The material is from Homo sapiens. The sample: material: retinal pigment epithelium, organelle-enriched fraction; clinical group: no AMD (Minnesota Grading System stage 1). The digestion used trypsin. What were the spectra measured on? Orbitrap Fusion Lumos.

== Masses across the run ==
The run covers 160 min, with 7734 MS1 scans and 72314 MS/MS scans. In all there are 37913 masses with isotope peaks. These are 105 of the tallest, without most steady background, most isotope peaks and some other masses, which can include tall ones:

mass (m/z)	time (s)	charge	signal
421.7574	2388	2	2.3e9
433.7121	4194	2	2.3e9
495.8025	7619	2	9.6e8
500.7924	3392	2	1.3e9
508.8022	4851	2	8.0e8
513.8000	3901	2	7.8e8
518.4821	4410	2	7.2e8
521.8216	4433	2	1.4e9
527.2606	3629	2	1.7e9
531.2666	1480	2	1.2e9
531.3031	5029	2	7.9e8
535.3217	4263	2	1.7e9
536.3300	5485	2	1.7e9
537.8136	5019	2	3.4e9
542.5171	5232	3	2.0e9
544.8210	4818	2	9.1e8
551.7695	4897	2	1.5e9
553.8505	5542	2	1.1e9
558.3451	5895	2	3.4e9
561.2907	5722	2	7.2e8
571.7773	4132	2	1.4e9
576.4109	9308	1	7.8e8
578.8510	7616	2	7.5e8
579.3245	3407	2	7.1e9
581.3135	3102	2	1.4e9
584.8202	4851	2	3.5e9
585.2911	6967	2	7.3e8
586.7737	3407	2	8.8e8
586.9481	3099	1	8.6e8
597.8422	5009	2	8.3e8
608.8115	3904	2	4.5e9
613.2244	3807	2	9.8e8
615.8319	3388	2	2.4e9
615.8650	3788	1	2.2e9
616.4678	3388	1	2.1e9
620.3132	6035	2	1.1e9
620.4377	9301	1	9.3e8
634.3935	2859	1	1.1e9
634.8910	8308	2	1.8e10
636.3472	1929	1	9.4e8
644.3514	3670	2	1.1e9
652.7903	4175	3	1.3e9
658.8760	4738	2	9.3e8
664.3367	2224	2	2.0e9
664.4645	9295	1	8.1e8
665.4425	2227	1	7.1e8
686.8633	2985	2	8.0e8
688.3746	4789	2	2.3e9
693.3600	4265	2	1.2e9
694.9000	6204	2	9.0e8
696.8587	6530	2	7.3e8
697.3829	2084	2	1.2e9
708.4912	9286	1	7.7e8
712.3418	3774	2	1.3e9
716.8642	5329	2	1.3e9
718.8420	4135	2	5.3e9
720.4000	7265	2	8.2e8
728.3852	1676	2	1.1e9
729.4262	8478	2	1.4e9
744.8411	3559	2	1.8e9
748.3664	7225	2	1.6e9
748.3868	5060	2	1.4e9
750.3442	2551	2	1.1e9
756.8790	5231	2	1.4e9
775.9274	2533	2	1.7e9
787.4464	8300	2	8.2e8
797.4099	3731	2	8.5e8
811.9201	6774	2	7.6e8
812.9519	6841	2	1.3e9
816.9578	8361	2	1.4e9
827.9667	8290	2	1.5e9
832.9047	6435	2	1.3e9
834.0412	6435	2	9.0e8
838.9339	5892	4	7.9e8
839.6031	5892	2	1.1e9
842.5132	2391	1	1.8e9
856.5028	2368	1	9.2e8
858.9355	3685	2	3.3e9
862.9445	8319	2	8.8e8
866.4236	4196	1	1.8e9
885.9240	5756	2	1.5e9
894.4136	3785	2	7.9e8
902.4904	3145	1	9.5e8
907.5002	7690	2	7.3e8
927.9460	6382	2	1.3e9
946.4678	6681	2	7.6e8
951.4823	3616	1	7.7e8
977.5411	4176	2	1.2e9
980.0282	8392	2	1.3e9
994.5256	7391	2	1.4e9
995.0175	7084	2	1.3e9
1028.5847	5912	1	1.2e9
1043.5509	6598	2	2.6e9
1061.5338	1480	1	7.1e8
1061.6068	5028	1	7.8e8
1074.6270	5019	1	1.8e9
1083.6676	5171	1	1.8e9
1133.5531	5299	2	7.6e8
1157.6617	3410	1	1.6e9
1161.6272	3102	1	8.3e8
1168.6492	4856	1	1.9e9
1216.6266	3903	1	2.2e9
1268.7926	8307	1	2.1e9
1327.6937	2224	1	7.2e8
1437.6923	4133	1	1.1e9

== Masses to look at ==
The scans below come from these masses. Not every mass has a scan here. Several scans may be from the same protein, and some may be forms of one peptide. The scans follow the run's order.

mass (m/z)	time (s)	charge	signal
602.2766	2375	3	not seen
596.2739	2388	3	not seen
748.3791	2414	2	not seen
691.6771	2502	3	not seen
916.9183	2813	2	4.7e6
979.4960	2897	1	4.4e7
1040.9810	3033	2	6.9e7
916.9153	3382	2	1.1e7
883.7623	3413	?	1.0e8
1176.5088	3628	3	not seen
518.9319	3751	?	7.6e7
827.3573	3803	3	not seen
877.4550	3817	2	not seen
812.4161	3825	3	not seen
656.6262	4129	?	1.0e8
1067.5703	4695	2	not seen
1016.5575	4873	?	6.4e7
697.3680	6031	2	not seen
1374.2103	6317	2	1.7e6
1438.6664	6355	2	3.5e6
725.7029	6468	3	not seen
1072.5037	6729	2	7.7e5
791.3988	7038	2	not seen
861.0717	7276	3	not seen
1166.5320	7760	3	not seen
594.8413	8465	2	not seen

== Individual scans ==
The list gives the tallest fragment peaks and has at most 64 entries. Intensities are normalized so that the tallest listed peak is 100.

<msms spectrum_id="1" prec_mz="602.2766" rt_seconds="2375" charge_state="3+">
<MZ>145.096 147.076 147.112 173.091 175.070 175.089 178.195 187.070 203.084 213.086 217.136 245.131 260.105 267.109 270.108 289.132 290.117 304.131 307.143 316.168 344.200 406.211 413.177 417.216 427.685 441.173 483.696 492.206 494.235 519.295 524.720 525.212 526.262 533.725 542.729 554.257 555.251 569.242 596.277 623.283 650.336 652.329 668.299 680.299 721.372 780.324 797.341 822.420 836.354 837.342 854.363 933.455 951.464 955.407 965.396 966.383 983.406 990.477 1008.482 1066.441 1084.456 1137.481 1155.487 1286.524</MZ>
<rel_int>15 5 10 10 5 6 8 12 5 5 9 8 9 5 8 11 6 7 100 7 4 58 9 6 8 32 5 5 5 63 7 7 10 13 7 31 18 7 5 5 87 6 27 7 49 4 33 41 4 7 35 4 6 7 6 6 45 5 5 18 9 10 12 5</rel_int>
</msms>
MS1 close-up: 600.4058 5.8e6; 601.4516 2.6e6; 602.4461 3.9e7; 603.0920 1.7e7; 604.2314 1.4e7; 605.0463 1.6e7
Assignment: SSEHINEGETAMLVC[+57.0215]K (very high, 99%)
Fragment ions:
145.096,int(TA-28)
147.076,a2
147.112,y1
173.091,int(TA)
175.070,b2
175.089,int(AM-28)
187.070,int(EG)
203.084,int(AM)
217.136,int(ML-28)
245.131,int(ML)
260.105,int(VC[+57.0215])
267.109,int(EH)
289.132,y2-18
290.117,y2-17
304.131,int(TAM)
307.143,y2
316.168,int(AML)
344.200,int(MLV)
406.211,y3
413.177,a4
417.216,int(TAML)
427.685,b8^2+
441.173,b4
483.696,b9-17^2+
492.206,b9^2+
494.235,int(EHIN)
519.295,y4
526.262,a5
533.725,b10-18^2+
542.729,b10^2+
554.257,b5
569.242,b11-18^2+
596.277,prec-18^3+
650.336,y5
668.299,b6
721.372,y6
797.341,b7
822.420,y7
836.354,b8-18
837.342,b8-17
854.363,b8
933.455,y8-18
951.464,y8
955.407,a9
965.396,b9-18
966.383,b9-17
983.406,b9
990.477,y9-18
1008.482,y9
1066.441,b10-18
1084.456,b10
1137.481,b11-18
1155.487,b11
1286.524,b12

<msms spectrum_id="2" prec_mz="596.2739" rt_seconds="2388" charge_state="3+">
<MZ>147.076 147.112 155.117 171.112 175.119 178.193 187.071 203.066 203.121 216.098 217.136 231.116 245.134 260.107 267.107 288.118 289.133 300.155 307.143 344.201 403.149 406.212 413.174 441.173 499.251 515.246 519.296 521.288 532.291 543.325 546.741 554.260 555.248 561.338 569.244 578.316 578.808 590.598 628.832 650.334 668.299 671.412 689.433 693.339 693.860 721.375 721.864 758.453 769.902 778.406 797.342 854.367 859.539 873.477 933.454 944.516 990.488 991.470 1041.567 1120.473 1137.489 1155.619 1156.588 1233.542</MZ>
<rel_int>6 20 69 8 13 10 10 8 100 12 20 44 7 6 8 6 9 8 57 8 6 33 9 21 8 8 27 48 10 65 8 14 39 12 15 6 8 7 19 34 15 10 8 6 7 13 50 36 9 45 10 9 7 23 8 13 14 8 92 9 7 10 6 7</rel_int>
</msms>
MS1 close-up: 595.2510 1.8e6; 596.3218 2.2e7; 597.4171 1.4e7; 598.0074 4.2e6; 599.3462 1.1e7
Against scan 1, this peptide measures about 18.01 Da lighter. Recurring here: that scan's b7, b8, y1, y2, y3, y4, y5 and y6. Moved by the same mass: that scan's b11 to 1137.489, y8 to 933.454.
Assignment: SSEHINEGET[-18.0106]AMLVC[+57.0215]K (moderate, 65%) or SSEHINEGE[-18.0106]TAMLVC[+57.0215]K (very low, 25%)
Fragment ions for the first candidate:
147.076,a2
147.112,y1
289.133,y2-18
307.143,y2
344.201,int(MLV)
406.212,y3
441.173,b4
519.296,y4
554.260,b5
569.244,b11^2+
590.598,prec-17^3+
650.334,y5
668.299,b6
721.375,y6
797.342,b7
854.367,b8
933.454,y8
1137.489,b11

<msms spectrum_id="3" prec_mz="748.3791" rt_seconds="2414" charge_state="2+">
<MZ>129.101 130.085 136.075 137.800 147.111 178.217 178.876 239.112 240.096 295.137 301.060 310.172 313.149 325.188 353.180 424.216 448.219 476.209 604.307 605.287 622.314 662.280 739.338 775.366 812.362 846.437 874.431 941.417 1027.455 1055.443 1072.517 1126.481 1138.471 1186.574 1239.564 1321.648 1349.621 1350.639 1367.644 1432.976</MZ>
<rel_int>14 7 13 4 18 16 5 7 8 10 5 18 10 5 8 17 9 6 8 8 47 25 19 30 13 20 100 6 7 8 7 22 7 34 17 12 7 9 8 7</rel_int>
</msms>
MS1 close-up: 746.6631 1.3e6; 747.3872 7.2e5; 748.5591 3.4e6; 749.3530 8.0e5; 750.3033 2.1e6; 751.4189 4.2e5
Assignment: FRNEDIVPTNYK (very high, 99%)
Fragment ions:
129.101,y1-18
130.085,y1-17
136.075,imm. Y
147.111,y1
295.137,int(PTN-18)
310.172,y2
313.149,int(PTN)
424.216,y3
476.209,int(PTNY)
604.307,y5-18
605.287,y5-17
622.314,y5
662.280,b5
775.366,b6
846.437,a7
874.431,b7
1072.517,b9
1186.574,b10
1321.648,a11
1349.621,b11

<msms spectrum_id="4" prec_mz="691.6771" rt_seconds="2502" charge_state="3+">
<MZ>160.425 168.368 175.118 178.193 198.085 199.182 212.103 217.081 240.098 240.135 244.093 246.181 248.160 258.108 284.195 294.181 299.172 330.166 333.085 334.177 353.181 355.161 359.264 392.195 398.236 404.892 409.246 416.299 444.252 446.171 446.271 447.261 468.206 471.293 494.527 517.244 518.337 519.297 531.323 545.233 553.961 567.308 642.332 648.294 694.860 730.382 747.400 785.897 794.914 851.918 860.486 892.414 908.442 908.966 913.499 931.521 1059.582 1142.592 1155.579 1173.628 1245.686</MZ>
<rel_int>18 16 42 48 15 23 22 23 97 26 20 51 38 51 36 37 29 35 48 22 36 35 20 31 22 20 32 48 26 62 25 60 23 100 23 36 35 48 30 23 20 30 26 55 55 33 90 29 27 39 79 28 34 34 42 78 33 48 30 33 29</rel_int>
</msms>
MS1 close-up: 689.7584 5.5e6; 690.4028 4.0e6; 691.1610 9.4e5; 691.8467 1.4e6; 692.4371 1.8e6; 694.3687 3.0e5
Assignment: EQLDQAGSANQALSEDIRK (very high, 99%)
Fragment ions:
240.098,b2-18
258.108,b2
330.166,int(LSE)
353.181,b3-18
416.299,y3
468.206,b4-18
531.323,y4
694.860,y13^2+
730.382,y14^2+
747.400,y6
785.897,y15-17^2+
851.918,y16^2+
860.486,y7
931.521,y8
1059.582,y9
1173.628,y10

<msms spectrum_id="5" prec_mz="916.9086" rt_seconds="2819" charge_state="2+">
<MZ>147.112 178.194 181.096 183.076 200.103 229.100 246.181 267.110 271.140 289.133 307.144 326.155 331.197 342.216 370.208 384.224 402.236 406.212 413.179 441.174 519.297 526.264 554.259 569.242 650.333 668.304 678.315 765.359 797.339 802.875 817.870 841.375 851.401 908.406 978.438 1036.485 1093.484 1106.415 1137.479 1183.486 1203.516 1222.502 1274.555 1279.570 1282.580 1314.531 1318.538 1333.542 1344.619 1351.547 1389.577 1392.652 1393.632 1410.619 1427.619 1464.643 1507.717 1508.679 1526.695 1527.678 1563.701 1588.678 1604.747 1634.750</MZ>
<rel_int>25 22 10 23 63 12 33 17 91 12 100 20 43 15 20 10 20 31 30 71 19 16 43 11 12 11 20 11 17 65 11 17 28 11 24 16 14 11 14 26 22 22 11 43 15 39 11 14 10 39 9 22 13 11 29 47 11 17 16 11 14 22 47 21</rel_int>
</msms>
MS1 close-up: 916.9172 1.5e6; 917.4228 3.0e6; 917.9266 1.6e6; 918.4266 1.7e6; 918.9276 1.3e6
Compared with scan 1, this peptide measures about 27.99 Da heavier. Shared peaks include that scan's b5, b6, b7, y1, y2, y3, y4 and y5. Shifted by that mass: scan 1's b11 to 1183.486, b12 to 1314.531, y9 to 1036.485.
Assignment: SSEHINEGET[+27.9949]AMLVC[+57.0215]K (high, 85%)
Fragment ions:
147.112,y1
289.133,y2-18
307.144,y2
406.212,y3
413.179,a4
441.174,b4
519.297,y4
526.264,a5
554.259,b5
650.333,y5
668.304,b6
765.359,y13^2+
797.339,b7
908.406,prec-17^2+
1036.485,y9
1183.486,b11
1279.570,y11
1314.531,b12
1392.652,y12
1427.619,b13
1508.679,b14-18
1526.695,b14

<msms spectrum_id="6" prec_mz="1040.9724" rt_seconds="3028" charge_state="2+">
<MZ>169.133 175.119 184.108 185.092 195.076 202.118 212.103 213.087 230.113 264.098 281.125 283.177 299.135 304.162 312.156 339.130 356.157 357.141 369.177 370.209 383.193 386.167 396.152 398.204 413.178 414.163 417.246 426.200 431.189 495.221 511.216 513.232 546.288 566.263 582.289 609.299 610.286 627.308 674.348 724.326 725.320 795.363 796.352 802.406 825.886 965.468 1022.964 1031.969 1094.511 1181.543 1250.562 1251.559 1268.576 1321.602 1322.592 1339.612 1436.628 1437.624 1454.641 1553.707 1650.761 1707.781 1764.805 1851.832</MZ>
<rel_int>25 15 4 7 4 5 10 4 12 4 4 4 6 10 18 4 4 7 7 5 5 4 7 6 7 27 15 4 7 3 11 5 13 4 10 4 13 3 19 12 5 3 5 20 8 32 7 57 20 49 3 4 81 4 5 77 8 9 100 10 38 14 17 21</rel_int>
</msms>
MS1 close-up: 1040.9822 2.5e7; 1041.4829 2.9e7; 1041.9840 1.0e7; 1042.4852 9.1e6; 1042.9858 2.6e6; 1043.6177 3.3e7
Assignment: QTSGGPVDASSEYQQELER (very high, 99%)
Fragment ions:
175.119,y1
202.118,a2
212.103,b2-18
213.087,b2-17
230.113,b2
299.135,b3-18
304.162,y2
312.156,int(PVD)
356.157,b4-18
357.141,b4-17
369.177,int(GPVD)
383.193,int(PVDA)
386.167,int(QQE)
413.178,b5-18
414.163,b5-17
417.246,y3
431.189,b5
511.216,b6-17
546.288,y4
609.299,b7-18
610.286,b7-17
627.308,b7
674.348,y5
724.326,b8-18
795.363,b9-18
796.352,b9-17
802.406,y6
825.886,y14^2+
965.468,y7
1031.969,prec-18^2+
1094.511,y8
1181.543,y9
1250.562,y10-18
1251.559,y10-17
1268.576,y10
1321.602,y11-18
1322.592,y11-17
1339.612,y11
1436.628,y12-18
1437.624,y12-17
1454.641,y12
1553.707,y13
1650.761,y14
1707.781,y15
1764.805,y16
1851.832,y17

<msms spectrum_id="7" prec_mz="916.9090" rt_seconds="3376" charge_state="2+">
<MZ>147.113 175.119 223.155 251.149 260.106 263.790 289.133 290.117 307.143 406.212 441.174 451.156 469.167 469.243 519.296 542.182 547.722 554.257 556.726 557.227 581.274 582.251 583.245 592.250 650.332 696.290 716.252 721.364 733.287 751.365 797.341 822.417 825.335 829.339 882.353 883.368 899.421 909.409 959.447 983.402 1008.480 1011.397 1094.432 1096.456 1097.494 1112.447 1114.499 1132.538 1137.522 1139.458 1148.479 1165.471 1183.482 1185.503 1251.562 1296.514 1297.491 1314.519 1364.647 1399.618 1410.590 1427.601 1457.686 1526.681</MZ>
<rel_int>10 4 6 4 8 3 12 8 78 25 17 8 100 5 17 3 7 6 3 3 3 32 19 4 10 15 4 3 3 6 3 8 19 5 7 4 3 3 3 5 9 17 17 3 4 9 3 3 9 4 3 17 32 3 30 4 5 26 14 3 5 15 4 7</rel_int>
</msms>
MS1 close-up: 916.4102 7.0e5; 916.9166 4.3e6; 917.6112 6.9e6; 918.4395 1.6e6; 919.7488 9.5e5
Assignment: S[+27.9949]SEHINEGETAMLVC[+57.0215]K (very low, 35%) or SS[+27.9949]EHINEGETAMLVC[+57.0215]K (very low, 35%) or [+27.9949]-SSEHINEGETAMLVC[+57.0215]K (very low, 20%)
Fragment ions for the first candidate:
147.113,y1
223.155,int(HI-28)
251.149,int(HI)
260.106,int(VC[+57.0215])
289.133,y2-18
290.117,y2-17
307.143,y2
406.212,y3
441.174,a4
451.156,b4-18
469.167,b4
519.296,y4
547.722,b10-18^2+
554.257,a5
556.726,b10^2+
557.227,b10^2+ iso1
582.251,b5
583.245,b11-18^2+
592.250,b11^2+
650.332,y5
696.290,b6
721.364,y6
751.365,y13^2+
797.341,a7
822.417,y7
825.335,b7
882.353,b8
983.402,a9
1008.480,y9
1011.397,b9
1094.432,b10-18
1112.447,b10
1137.522,y10
1165.471,b11-18
1183.482,b11
1251.562,y11
1296.514,b12-18
1297.491,b12-17
1314.519,b12
1364.647,y12
1399.618,a13
1410.590,b13-17
1427.601,b13
1526.681,b14

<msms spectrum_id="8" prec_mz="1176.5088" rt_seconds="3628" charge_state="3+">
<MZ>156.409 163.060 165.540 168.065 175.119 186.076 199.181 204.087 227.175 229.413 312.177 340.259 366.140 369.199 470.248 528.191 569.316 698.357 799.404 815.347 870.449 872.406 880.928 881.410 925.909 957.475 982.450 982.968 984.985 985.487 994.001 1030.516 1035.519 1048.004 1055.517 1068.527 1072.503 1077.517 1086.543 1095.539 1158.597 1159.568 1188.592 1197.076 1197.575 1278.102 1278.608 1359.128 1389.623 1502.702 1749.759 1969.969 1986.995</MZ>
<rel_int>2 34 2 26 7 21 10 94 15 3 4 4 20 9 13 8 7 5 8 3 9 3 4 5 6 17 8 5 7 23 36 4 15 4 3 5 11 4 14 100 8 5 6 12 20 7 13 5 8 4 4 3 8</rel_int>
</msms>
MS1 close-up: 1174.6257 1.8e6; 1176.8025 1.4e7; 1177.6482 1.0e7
Assignment: ILLTC[+57.0215]SLN[+1540.5285]DSATEVTGHR (high, 90%)
Fragment ions:
168.065,ox HexNAc-2H2O
175.119,y1
186.076,ox HexNAc-H2O
199.181,a2
204.087,ox HexNAc
227.175,b2
312.177,y2
340.259,b3
366.140,ox HexHexNAc
369.199,y3
470.248,y4
528.191,ox Hex2HexNAc
569.316,y5
698.357,y6
799.404,y7
870.449,y8
872.406,y16-17^2+
957.475,y9
994.001,Y0^2+
1030.516,b9
1072.503,y10
1095.539,Y1^2+
1188.592,b11
1197.076,Y2^2+
1197.575,Y2^2+ iso1
1278.102,Y3^2+
1278.608,Y3^2+ iso1
1359.128,Y4^2+
1986.995,Y0

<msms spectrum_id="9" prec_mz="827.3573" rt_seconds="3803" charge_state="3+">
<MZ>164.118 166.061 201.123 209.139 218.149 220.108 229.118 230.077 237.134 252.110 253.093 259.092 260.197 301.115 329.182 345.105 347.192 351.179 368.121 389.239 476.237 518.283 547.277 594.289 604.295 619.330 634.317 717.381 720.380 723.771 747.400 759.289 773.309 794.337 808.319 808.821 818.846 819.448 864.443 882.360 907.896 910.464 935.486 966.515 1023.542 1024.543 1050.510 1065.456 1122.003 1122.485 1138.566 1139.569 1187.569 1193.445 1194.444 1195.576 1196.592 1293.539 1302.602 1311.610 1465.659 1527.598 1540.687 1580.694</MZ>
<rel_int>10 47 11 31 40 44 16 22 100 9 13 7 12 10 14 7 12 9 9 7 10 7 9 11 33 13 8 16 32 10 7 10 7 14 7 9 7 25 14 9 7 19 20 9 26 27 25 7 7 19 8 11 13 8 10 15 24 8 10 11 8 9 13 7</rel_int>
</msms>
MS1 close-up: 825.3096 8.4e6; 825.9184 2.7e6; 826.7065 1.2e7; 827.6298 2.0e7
Assignment: VHNDAQ[+0.9840]SFDYDHDAFLGAEEAK (high, 90%)
Fragment ions:
201.123,y2-17
209.139,a2
218.149,y2
230.077,int(ND)
237.134,b2
252.110,int(HN)
253.093,int(DH)
259.092,int(EE)
301.115,int(NDA)
329.182,y3-18
347.192,y3
351.179,b3
368.121,int(DHD)
476.237,y4
547.277,y5
594.289,y11^2+
604.295,y6
717.381,y7
773.309,b13^2+
794.337,y21^3+
808.821,b14^2+
864.443,y8
882.360,b15^2+
907.896,y16^2+
935.486,y9
1050.510,y10
1065.456,y19^2+
1122.485,y20^2+
1187.569,y11
1302.602,y12
1465.659,y13
1527.598,b13-18
1580.694,y14

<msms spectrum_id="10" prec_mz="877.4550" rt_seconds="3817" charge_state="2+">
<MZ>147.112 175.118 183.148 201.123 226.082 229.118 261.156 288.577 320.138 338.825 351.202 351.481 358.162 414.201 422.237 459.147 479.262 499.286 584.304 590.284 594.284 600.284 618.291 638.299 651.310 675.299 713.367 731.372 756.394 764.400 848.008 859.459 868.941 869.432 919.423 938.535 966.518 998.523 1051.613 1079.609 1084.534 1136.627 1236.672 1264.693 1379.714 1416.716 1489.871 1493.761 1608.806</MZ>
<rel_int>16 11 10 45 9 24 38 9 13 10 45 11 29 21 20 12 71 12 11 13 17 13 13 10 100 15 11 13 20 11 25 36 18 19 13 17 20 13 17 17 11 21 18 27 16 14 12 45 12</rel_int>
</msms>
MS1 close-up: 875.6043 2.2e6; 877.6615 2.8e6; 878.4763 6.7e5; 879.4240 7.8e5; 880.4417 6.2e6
Assignment: DLEIERPILGQNDNK (very high, 99%)
Fragment ions:
147.112,y1
201.123,a2
229.118,b2
261.156,y2
358.162,b3
600.284,b5
618.291,y5
675.299,y6
756.394,b6
868.941,prec-17^2+
938.535,a8
966.518,b8
998.523,y9
1051.613,a9
1079.609,b9
1136.627,b10
1264.693,b11
1379.714,y12-17
1493.761,b13

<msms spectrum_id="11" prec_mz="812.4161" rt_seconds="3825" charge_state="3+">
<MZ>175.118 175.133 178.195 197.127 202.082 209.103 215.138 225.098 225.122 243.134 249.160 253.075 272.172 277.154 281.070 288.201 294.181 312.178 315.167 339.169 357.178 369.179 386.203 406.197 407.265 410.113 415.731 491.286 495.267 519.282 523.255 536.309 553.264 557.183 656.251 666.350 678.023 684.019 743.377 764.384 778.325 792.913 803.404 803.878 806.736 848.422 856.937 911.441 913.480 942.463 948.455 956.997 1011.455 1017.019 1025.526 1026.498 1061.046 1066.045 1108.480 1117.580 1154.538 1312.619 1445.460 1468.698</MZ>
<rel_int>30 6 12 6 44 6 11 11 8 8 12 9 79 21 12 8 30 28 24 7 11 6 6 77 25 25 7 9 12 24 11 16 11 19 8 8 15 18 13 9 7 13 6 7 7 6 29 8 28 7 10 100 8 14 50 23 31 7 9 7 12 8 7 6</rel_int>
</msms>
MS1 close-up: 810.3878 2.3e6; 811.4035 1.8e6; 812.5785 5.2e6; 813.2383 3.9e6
Assignment: SNLAHSLQVAQQQAEELRQER (very high, 99%)
Fragment ions:
175.118,y1
202.082,b2
209.103,int(AH)
215.138,int(EL-28)
225.098,int(HS)
225.122,int(EL-18)
243.134,int(EL)
315.167,b3
369.179,b4-17
386.203,b4
415.731,y6^2+
743.377,y12^2+
792.913,y13^2+
803.404,b15^2+
806.736,prec-17^3+
848.422,y14-17^2+
856.937,y14^2+
913.480,y15^2+
942.463,y7-17
956.997,y16^2+
1017.019,y17-17^2+
1025.526,y17^2+
1061.046,y18^2+
1117.580,y19^2+

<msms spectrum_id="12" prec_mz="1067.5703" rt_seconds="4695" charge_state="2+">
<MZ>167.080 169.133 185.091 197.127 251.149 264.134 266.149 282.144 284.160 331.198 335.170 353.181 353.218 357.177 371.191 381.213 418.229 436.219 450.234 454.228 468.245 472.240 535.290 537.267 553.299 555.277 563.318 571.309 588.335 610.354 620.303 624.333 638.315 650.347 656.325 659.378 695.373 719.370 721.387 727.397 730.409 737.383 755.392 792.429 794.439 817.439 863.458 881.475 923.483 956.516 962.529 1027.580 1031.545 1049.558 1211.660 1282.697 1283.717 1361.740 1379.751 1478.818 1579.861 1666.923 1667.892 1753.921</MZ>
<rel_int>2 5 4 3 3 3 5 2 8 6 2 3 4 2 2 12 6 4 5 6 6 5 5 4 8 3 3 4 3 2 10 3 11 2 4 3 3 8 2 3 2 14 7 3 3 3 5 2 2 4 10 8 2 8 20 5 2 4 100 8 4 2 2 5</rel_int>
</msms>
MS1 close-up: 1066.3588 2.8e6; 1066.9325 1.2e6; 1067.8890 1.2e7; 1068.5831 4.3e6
Assignment: PSPVSSTVPAPSPLSAAAVSPSK (very high, 99%)
Fragment ions:
167.080,b2-18
169.133,int(PV-28)
185.091,b2
197.127,int(PV)
264.134,b3-18
266.149,int(PAP)
282.144,b3
284.160,int(SPV)
331.198,y3
353.181,int(PAPS)
353.218,a4
371.191,int(SPVS)
381.213,b4
418.229,y4
450.234,b5-18
468.245,b5
472.240,int(PVSST)
537.267,b6-18
553.299,int(PSPLSA)
555.277,b6
563.318,int(PAPSPL)
571.309,y6-17
588.335,y6
638.315,b7-18
656.325,b7
659.378,y7
727.397,a8
730.409,y8
737.383,b8-18
755.392,b8
817.439,y9
923.483,b10
1027.580,y11
1211.660,y13
1282.697,y14
1361.740,y15-18
1379.751,y15
1478.818,y16
1579.861,y17
1753.921,y19

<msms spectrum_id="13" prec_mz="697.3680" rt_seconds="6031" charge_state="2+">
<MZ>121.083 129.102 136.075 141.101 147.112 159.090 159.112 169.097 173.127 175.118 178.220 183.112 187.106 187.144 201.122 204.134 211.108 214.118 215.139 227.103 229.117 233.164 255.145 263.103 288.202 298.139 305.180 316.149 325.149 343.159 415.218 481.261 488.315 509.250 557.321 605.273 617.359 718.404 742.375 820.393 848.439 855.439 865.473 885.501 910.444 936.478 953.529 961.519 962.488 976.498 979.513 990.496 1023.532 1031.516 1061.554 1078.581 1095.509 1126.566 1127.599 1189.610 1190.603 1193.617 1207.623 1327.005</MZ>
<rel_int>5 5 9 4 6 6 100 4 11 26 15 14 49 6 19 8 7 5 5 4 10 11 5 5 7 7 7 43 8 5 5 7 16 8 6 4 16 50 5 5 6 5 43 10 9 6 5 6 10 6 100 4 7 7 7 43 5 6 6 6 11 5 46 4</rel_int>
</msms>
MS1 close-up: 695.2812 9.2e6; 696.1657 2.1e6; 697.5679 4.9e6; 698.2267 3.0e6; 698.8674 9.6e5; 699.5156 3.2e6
Assignment: SVEVNFTESLLR (very high, 99%)
Fragment ions:
159.112,a2
169.097,b2-18
173.127,int(SL-28)
175.118,y1
183.112,int(SL-18)
187.106,b2
201.122,int(SL)
211.108,int(VE-18)
214.118,int(VN)
229.117,int(VE)
288.202,y2
298.139,b3-18
316.149,b3
325.149,int(EVN-18)
343.159,int(EVN)
415.218,b4
481.261,y8-18^2+
488.315,y4
617.359,y5
718.404,y6
848.439,y7-17
865.473,y7
962.488,y8-17
979.513,y8
1061.554,y9-17
1078.581,y9
1189.610,y10-18
1190.603,y10-17
1207.623,y10

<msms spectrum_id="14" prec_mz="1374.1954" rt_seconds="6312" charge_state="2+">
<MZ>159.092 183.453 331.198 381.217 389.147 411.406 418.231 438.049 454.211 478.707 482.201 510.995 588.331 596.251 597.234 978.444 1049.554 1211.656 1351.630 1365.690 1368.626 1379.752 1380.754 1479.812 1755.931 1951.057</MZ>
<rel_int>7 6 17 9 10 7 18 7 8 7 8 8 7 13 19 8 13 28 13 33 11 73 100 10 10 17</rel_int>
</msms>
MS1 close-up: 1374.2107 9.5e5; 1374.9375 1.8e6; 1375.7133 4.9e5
Against scan 12, this peptide measures about 613.25 Da heavier. The peaks in common include scan 12's y3, y4, y6, y13 and y15. Moved by the same mass: scan 12's b8 to 1368.626 (b13 here).
Assignment: QPSWDPSPVSSTVPAPSPLSAAAVSPSK (low, 60%)
Fragment ions:
159.092,imm. W
331.198,y3
389.147,int(SWD)
418.231,y4
482.201,b4-17
588.331,y6
596.251,b5-18
597.234,b5-17
1211.656,y13
1351.630,b13-17
1365.690,prec-17^2+
1368.626,b13
1379.752,y15
1380.754,y15 iso1

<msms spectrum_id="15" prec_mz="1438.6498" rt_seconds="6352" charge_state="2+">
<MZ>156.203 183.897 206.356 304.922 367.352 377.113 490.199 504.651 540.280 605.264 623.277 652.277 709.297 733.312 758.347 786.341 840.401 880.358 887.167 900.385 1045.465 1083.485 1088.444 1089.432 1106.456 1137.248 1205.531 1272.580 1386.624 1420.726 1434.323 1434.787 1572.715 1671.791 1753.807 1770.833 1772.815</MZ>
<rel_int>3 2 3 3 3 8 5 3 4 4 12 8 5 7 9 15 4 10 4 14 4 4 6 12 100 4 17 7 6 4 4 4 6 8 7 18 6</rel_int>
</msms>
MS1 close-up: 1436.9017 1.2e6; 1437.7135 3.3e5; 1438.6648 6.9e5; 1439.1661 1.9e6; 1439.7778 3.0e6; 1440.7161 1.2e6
Assignment: TC[+57.0215]DIKDPSQNINWVVPEGGGGPAYNGM (high, 90%)
Fragment ions:
377.113,b3
490.199,b4
540.280,int(PSQNI)
652.277,y6
709.297,y7
733.312,b6
880.358,y10
900.385,b8-17
1045.465,b9
1088.444,y12-18
1089.432,y12-17
1106.456,y12
1205.531,y13
1272.580,b11
1386.624,b12
1572.715,b13
1671.791,b14
1753.807,b15-17
1770.833,b15

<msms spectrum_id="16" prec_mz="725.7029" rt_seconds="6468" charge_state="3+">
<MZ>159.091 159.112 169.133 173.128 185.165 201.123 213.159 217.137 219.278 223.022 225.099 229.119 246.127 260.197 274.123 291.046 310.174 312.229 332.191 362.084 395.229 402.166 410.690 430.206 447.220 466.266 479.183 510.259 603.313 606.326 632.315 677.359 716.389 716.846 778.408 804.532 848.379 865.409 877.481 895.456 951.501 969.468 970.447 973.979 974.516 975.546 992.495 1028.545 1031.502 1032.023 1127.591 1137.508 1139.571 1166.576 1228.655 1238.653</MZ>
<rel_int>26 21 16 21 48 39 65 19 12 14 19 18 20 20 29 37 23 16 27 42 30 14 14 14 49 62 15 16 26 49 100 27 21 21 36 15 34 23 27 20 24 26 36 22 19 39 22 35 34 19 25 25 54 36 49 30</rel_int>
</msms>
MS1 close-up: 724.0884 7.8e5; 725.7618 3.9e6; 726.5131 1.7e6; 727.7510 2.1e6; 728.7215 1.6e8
Assignment: IDGDKDGFVTVD[-18.0106]ELKDWIK (moderate, 65%) or IDGDKDGFVTVDELKD[-18.0106]WIK (very low, 20%)
Fragment ions for the first candidate:
159.091,imm. W
201.123,a2
229.119,b2
260.197,y2
430.206,int(KDW)
466.266,y7^2+
606.326,y10-17^2+
848.379,b8
865.409,b16^2+
973.979,y17^2+
1028.545,y8
1031.502,y18^2+
1127.591,y9
1228.655,y10

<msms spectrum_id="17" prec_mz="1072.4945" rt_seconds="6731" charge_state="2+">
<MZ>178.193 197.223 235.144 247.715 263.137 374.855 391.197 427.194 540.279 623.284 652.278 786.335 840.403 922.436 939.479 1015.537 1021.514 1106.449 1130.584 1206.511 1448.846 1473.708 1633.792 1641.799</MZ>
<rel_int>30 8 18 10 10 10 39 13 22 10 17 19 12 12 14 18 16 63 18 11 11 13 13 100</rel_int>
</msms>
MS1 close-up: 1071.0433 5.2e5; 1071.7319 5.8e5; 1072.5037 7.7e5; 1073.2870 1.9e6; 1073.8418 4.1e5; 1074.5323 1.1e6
Relative to scan 15, the neutral mass is about 732.31 Da lighter. The peaks in common include scan 15's y6. Moved by the same mass: that scan's b11 to 540.279 (b5 here), b13 to 840.403 (b7 here), b14 to 939.479 (b8 here).
Assignment: PSQNINWVVPEGGGGPAYNGM (high, 90%)
Fragment ions:
427.194,b4
540.279,b5
652.278,y6
840.403,b7
922.436,b8-17
939.479,b8
1021.514,b9-17

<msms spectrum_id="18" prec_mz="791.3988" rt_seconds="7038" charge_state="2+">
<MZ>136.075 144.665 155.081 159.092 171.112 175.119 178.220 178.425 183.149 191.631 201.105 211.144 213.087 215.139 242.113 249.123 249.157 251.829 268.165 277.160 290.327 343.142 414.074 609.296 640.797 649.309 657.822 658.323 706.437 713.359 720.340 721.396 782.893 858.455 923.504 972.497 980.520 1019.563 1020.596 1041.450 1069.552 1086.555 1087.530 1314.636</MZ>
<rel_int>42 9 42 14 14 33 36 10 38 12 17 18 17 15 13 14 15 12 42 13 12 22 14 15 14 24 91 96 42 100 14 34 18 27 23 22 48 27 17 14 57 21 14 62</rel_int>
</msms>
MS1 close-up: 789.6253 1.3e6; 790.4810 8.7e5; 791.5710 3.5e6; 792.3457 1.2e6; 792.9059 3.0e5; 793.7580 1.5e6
Assignment: PGLPMNNHGNYIVR (very high, 99%)
Fragment ions:
136.075,imm. Y
155.081,b2
175.119,y1
268.165,b3
343.142,int(PMN)
609.296,y10^2+
649.309,y11-17^2+
657.822,y11^2+
658.323,y11^2+ iso1
721.396,y6
782.893,prec-17^2+
858.455,y7
972.497,y8
1314.636,y11

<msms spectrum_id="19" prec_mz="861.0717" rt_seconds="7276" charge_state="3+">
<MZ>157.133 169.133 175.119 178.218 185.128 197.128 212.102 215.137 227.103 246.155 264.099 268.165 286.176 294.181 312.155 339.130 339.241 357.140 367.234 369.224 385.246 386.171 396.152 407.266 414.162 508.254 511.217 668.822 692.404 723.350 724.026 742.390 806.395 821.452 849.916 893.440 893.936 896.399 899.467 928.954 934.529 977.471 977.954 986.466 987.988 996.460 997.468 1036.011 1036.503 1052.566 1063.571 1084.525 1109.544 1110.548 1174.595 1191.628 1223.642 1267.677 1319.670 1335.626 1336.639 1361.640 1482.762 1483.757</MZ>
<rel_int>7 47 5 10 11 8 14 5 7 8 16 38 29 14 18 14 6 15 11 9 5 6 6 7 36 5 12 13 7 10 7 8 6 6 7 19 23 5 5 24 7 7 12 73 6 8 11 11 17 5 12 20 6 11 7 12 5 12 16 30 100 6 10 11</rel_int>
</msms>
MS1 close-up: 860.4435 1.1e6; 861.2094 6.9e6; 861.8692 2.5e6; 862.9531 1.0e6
Assignment: [-17.0265]-QTSGGPVDASSEYQQELERELFK (very high, 99%)
Fragment ions:
212.102,int(GGP)
294.181,y2
312.155,int(PVD)
339.130,b4-18
357.140,b4
396.152,b5-18
407.266,y3
414.162,b5
511.217,b6
692.404,y5
806.395,y12^2+
821.452,y6
849.916,y13^2+
893.440,y14^2+
893.936,y14^2+ iso1
928.954,y15^2+
934.529,y7
977.471,y16-18^2+
977.954,y16-17^2+
986.466,y16^2+
1036.011,y17^2+
1063.571,y8
1084.525,y18^2+
1174.595,y9-17
1191.628,y9
1319.670,y10
1482.762,y11
1483.757,y11 iso1

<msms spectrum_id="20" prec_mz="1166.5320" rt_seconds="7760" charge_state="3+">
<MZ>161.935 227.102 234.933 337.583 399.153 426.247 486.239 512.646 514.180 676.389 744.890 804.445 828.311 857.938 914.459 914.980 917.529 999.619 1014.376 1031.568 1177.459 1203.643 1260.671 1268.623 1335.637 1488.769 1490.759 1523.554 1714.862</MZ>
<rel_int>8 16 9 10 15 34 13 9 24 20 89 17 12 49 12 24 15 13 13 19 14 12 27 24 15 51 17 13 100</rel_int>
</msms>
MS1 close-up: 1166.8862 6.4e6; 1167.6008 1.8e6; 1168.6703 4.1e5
Assignment: VDSD[-18.0106]DQWGEYSC[+57.0215]VFLPEPMGTANIQLHGPPR (very low, 30%) or VD[-18.0106]SDDQWGEYSC[+57.0215]VFLPEPMGTANIQLHGPPR (very low, 25%) or VDSDD[-18.0106]QWGEYSC[+57.0215]VFLPEPMGTANIQLHGPPR (very low, 25%) or VDS[-18.0106]DDQWGEYSC[+57.0215]VFLPEPMGTANIQLHGPPR (very low, 10%)
Fragment ions for the first candidate:
227.102,int(PE)
399.153,b4
426.247,y4
514.180,b5
676.389,y6
744.890,y14^2+
804.445,y7
828.311,b7
857.938,y16^2+
917.529,y8
1014.376,b9
1031.568,y9
1177.459,b10
1203.643,y11
1260.671,y12
1335.637,y24^2+
1488.769,y14
1523.554,b13
1714.862,y16

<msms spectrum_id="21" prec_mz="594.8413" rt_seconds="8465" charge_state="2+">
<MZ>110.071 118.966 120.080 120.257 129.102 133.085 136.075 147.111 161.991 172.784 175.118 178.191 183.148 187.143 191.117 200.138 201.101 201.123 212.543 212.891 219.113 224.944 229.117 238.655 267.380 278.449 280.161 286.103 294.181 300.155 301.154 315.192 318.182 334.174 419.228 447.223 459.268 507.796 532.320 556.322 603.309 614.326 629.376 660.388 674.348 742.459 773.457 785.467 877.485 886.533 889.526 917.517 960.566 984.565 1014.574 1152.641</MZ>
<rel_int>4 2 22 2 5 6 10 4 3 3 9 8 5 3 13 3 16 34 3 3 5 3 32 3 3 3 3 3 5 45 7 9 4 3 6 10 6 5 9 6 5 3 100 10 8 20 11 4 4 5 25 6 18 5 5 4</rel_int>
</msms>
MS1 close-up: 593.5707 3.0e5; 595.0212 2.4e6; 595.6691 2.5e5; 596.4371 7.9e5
Assignment: DLAFIPPFIR (very high, 99%)
Fragment ions:
120.080,imm. F
175.118,y1
191.117,int(AF-28)
201.123,a2
219.113,int(AF)
229.117,b2
300.155,b3
315.192,y5^2+
419.228,a4
447.223,b4
532.320,y4
629.376,y5
742.459,y6
889.526,y7
960.566,y8

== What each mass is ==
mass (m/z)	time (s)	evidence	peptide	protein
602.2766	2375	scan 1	SSEHINEGETAMLVC[+57.0215]K	BSG
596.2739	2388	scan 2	SSEHINEGET[-18.0106]AMLVC[+57.0215]K (site uncertain)	BSG
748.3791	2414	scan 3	FRNEDIVPTNYK	SLC25A17
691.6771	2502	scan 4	EQLDQAGSANQALSEDIRK	CROCC
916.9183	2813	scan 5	SSEHINEGET[+27.9949]AMLVC[+57.0215]K	BSG
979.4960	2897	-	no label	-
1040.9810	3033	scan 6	QTSGGPVDASSEYQQELER	ATP5PF
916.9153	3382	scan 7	S[+27.9949]SEHINEGETAMLVC[+57.0215]K (site uncertain)	BSG
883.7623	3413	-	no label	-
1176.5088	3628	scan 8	ILLTC[+57.0215]SLN[+1540.5285]DSATEVTGHR	BSG
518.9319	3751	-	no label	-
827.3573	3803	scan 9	VHNDAQ[+0.9840]SFDYDHDAFLGAEEAK	CALU
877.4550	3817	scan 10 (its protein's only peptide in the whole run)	DLEIERPILGQNDNK	NDRG3 (rests on one peptide)
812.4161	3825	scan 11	SNLAHSLQVAQQQAEELRQER	CROCC
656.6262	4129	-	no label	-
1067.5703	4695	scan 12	PSPVSSTVPAPSPLSAAAVSPSK	RTN4
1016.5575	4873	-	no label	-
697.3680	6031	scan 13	SVEVNFTESLLR	PDCD10
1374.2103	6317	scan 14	QPSWDPSPVSSTVPAPSPLSAAAVSPSK (uncertain)	RTN4, if the peptide is right
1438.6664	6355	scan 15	TC[+57.0215]DIKDPSQNINWVVPEGGGGPAYNGM	ETFDH
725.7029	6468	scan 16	IDGDKDGFVTVD[-18.0106]ELKDWIK (site uncertain)	CALU
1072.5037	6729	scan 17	PSQNINWVVPEGGGGPAYNGM	ETFDH
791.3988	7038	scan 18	PGLPMNNHGNYIVR	ETFDH
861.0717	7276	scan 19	[-17.0265]-QTSGGPVDASSEYQQELERELFK	ATP5PF
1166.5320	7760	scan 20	VDSD[-18.0106]DQWGEYSC[+57.0215]VFLPEPMGTANIQLHGPPR (site uncertain)	BSG
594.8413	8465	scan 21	DLAFIPPFIR	TCTN2

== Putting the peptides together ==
- Scans 1, 2, 5, 7, 8 and 20: 3 peptides of Basigin (BSG, P35613). These scans cover residues 153-170, 192-222 and 228-243 of its 385 residues.
- Scans 4 and 11: 2 peptides of Rootletin (CROCC, Q5TZA2). These scans cover residues 241-259 and 606-626 of its 2017 residues.
- Scans 6 and 19: 2 peptides of ATP synthase peripheral stalk subunit F6, mitochondrial (ATP5PF, P18859). These scans cover residues 55-77 of its 108 residues.
- Scans 9 and 16: 2 peptides of Calumenin (CALU, O43852). These scans cover residues 38-59 and 80-98 of its 315 residues.
- Scans 15, 17 and 18: 3 peptides of Electron transfer flavoprotein-ubiquinone oxidoreductase, mitochondrial (ETFDH, Q16134). These scans cover residues 162-175 and 591-617 of its 617 residues.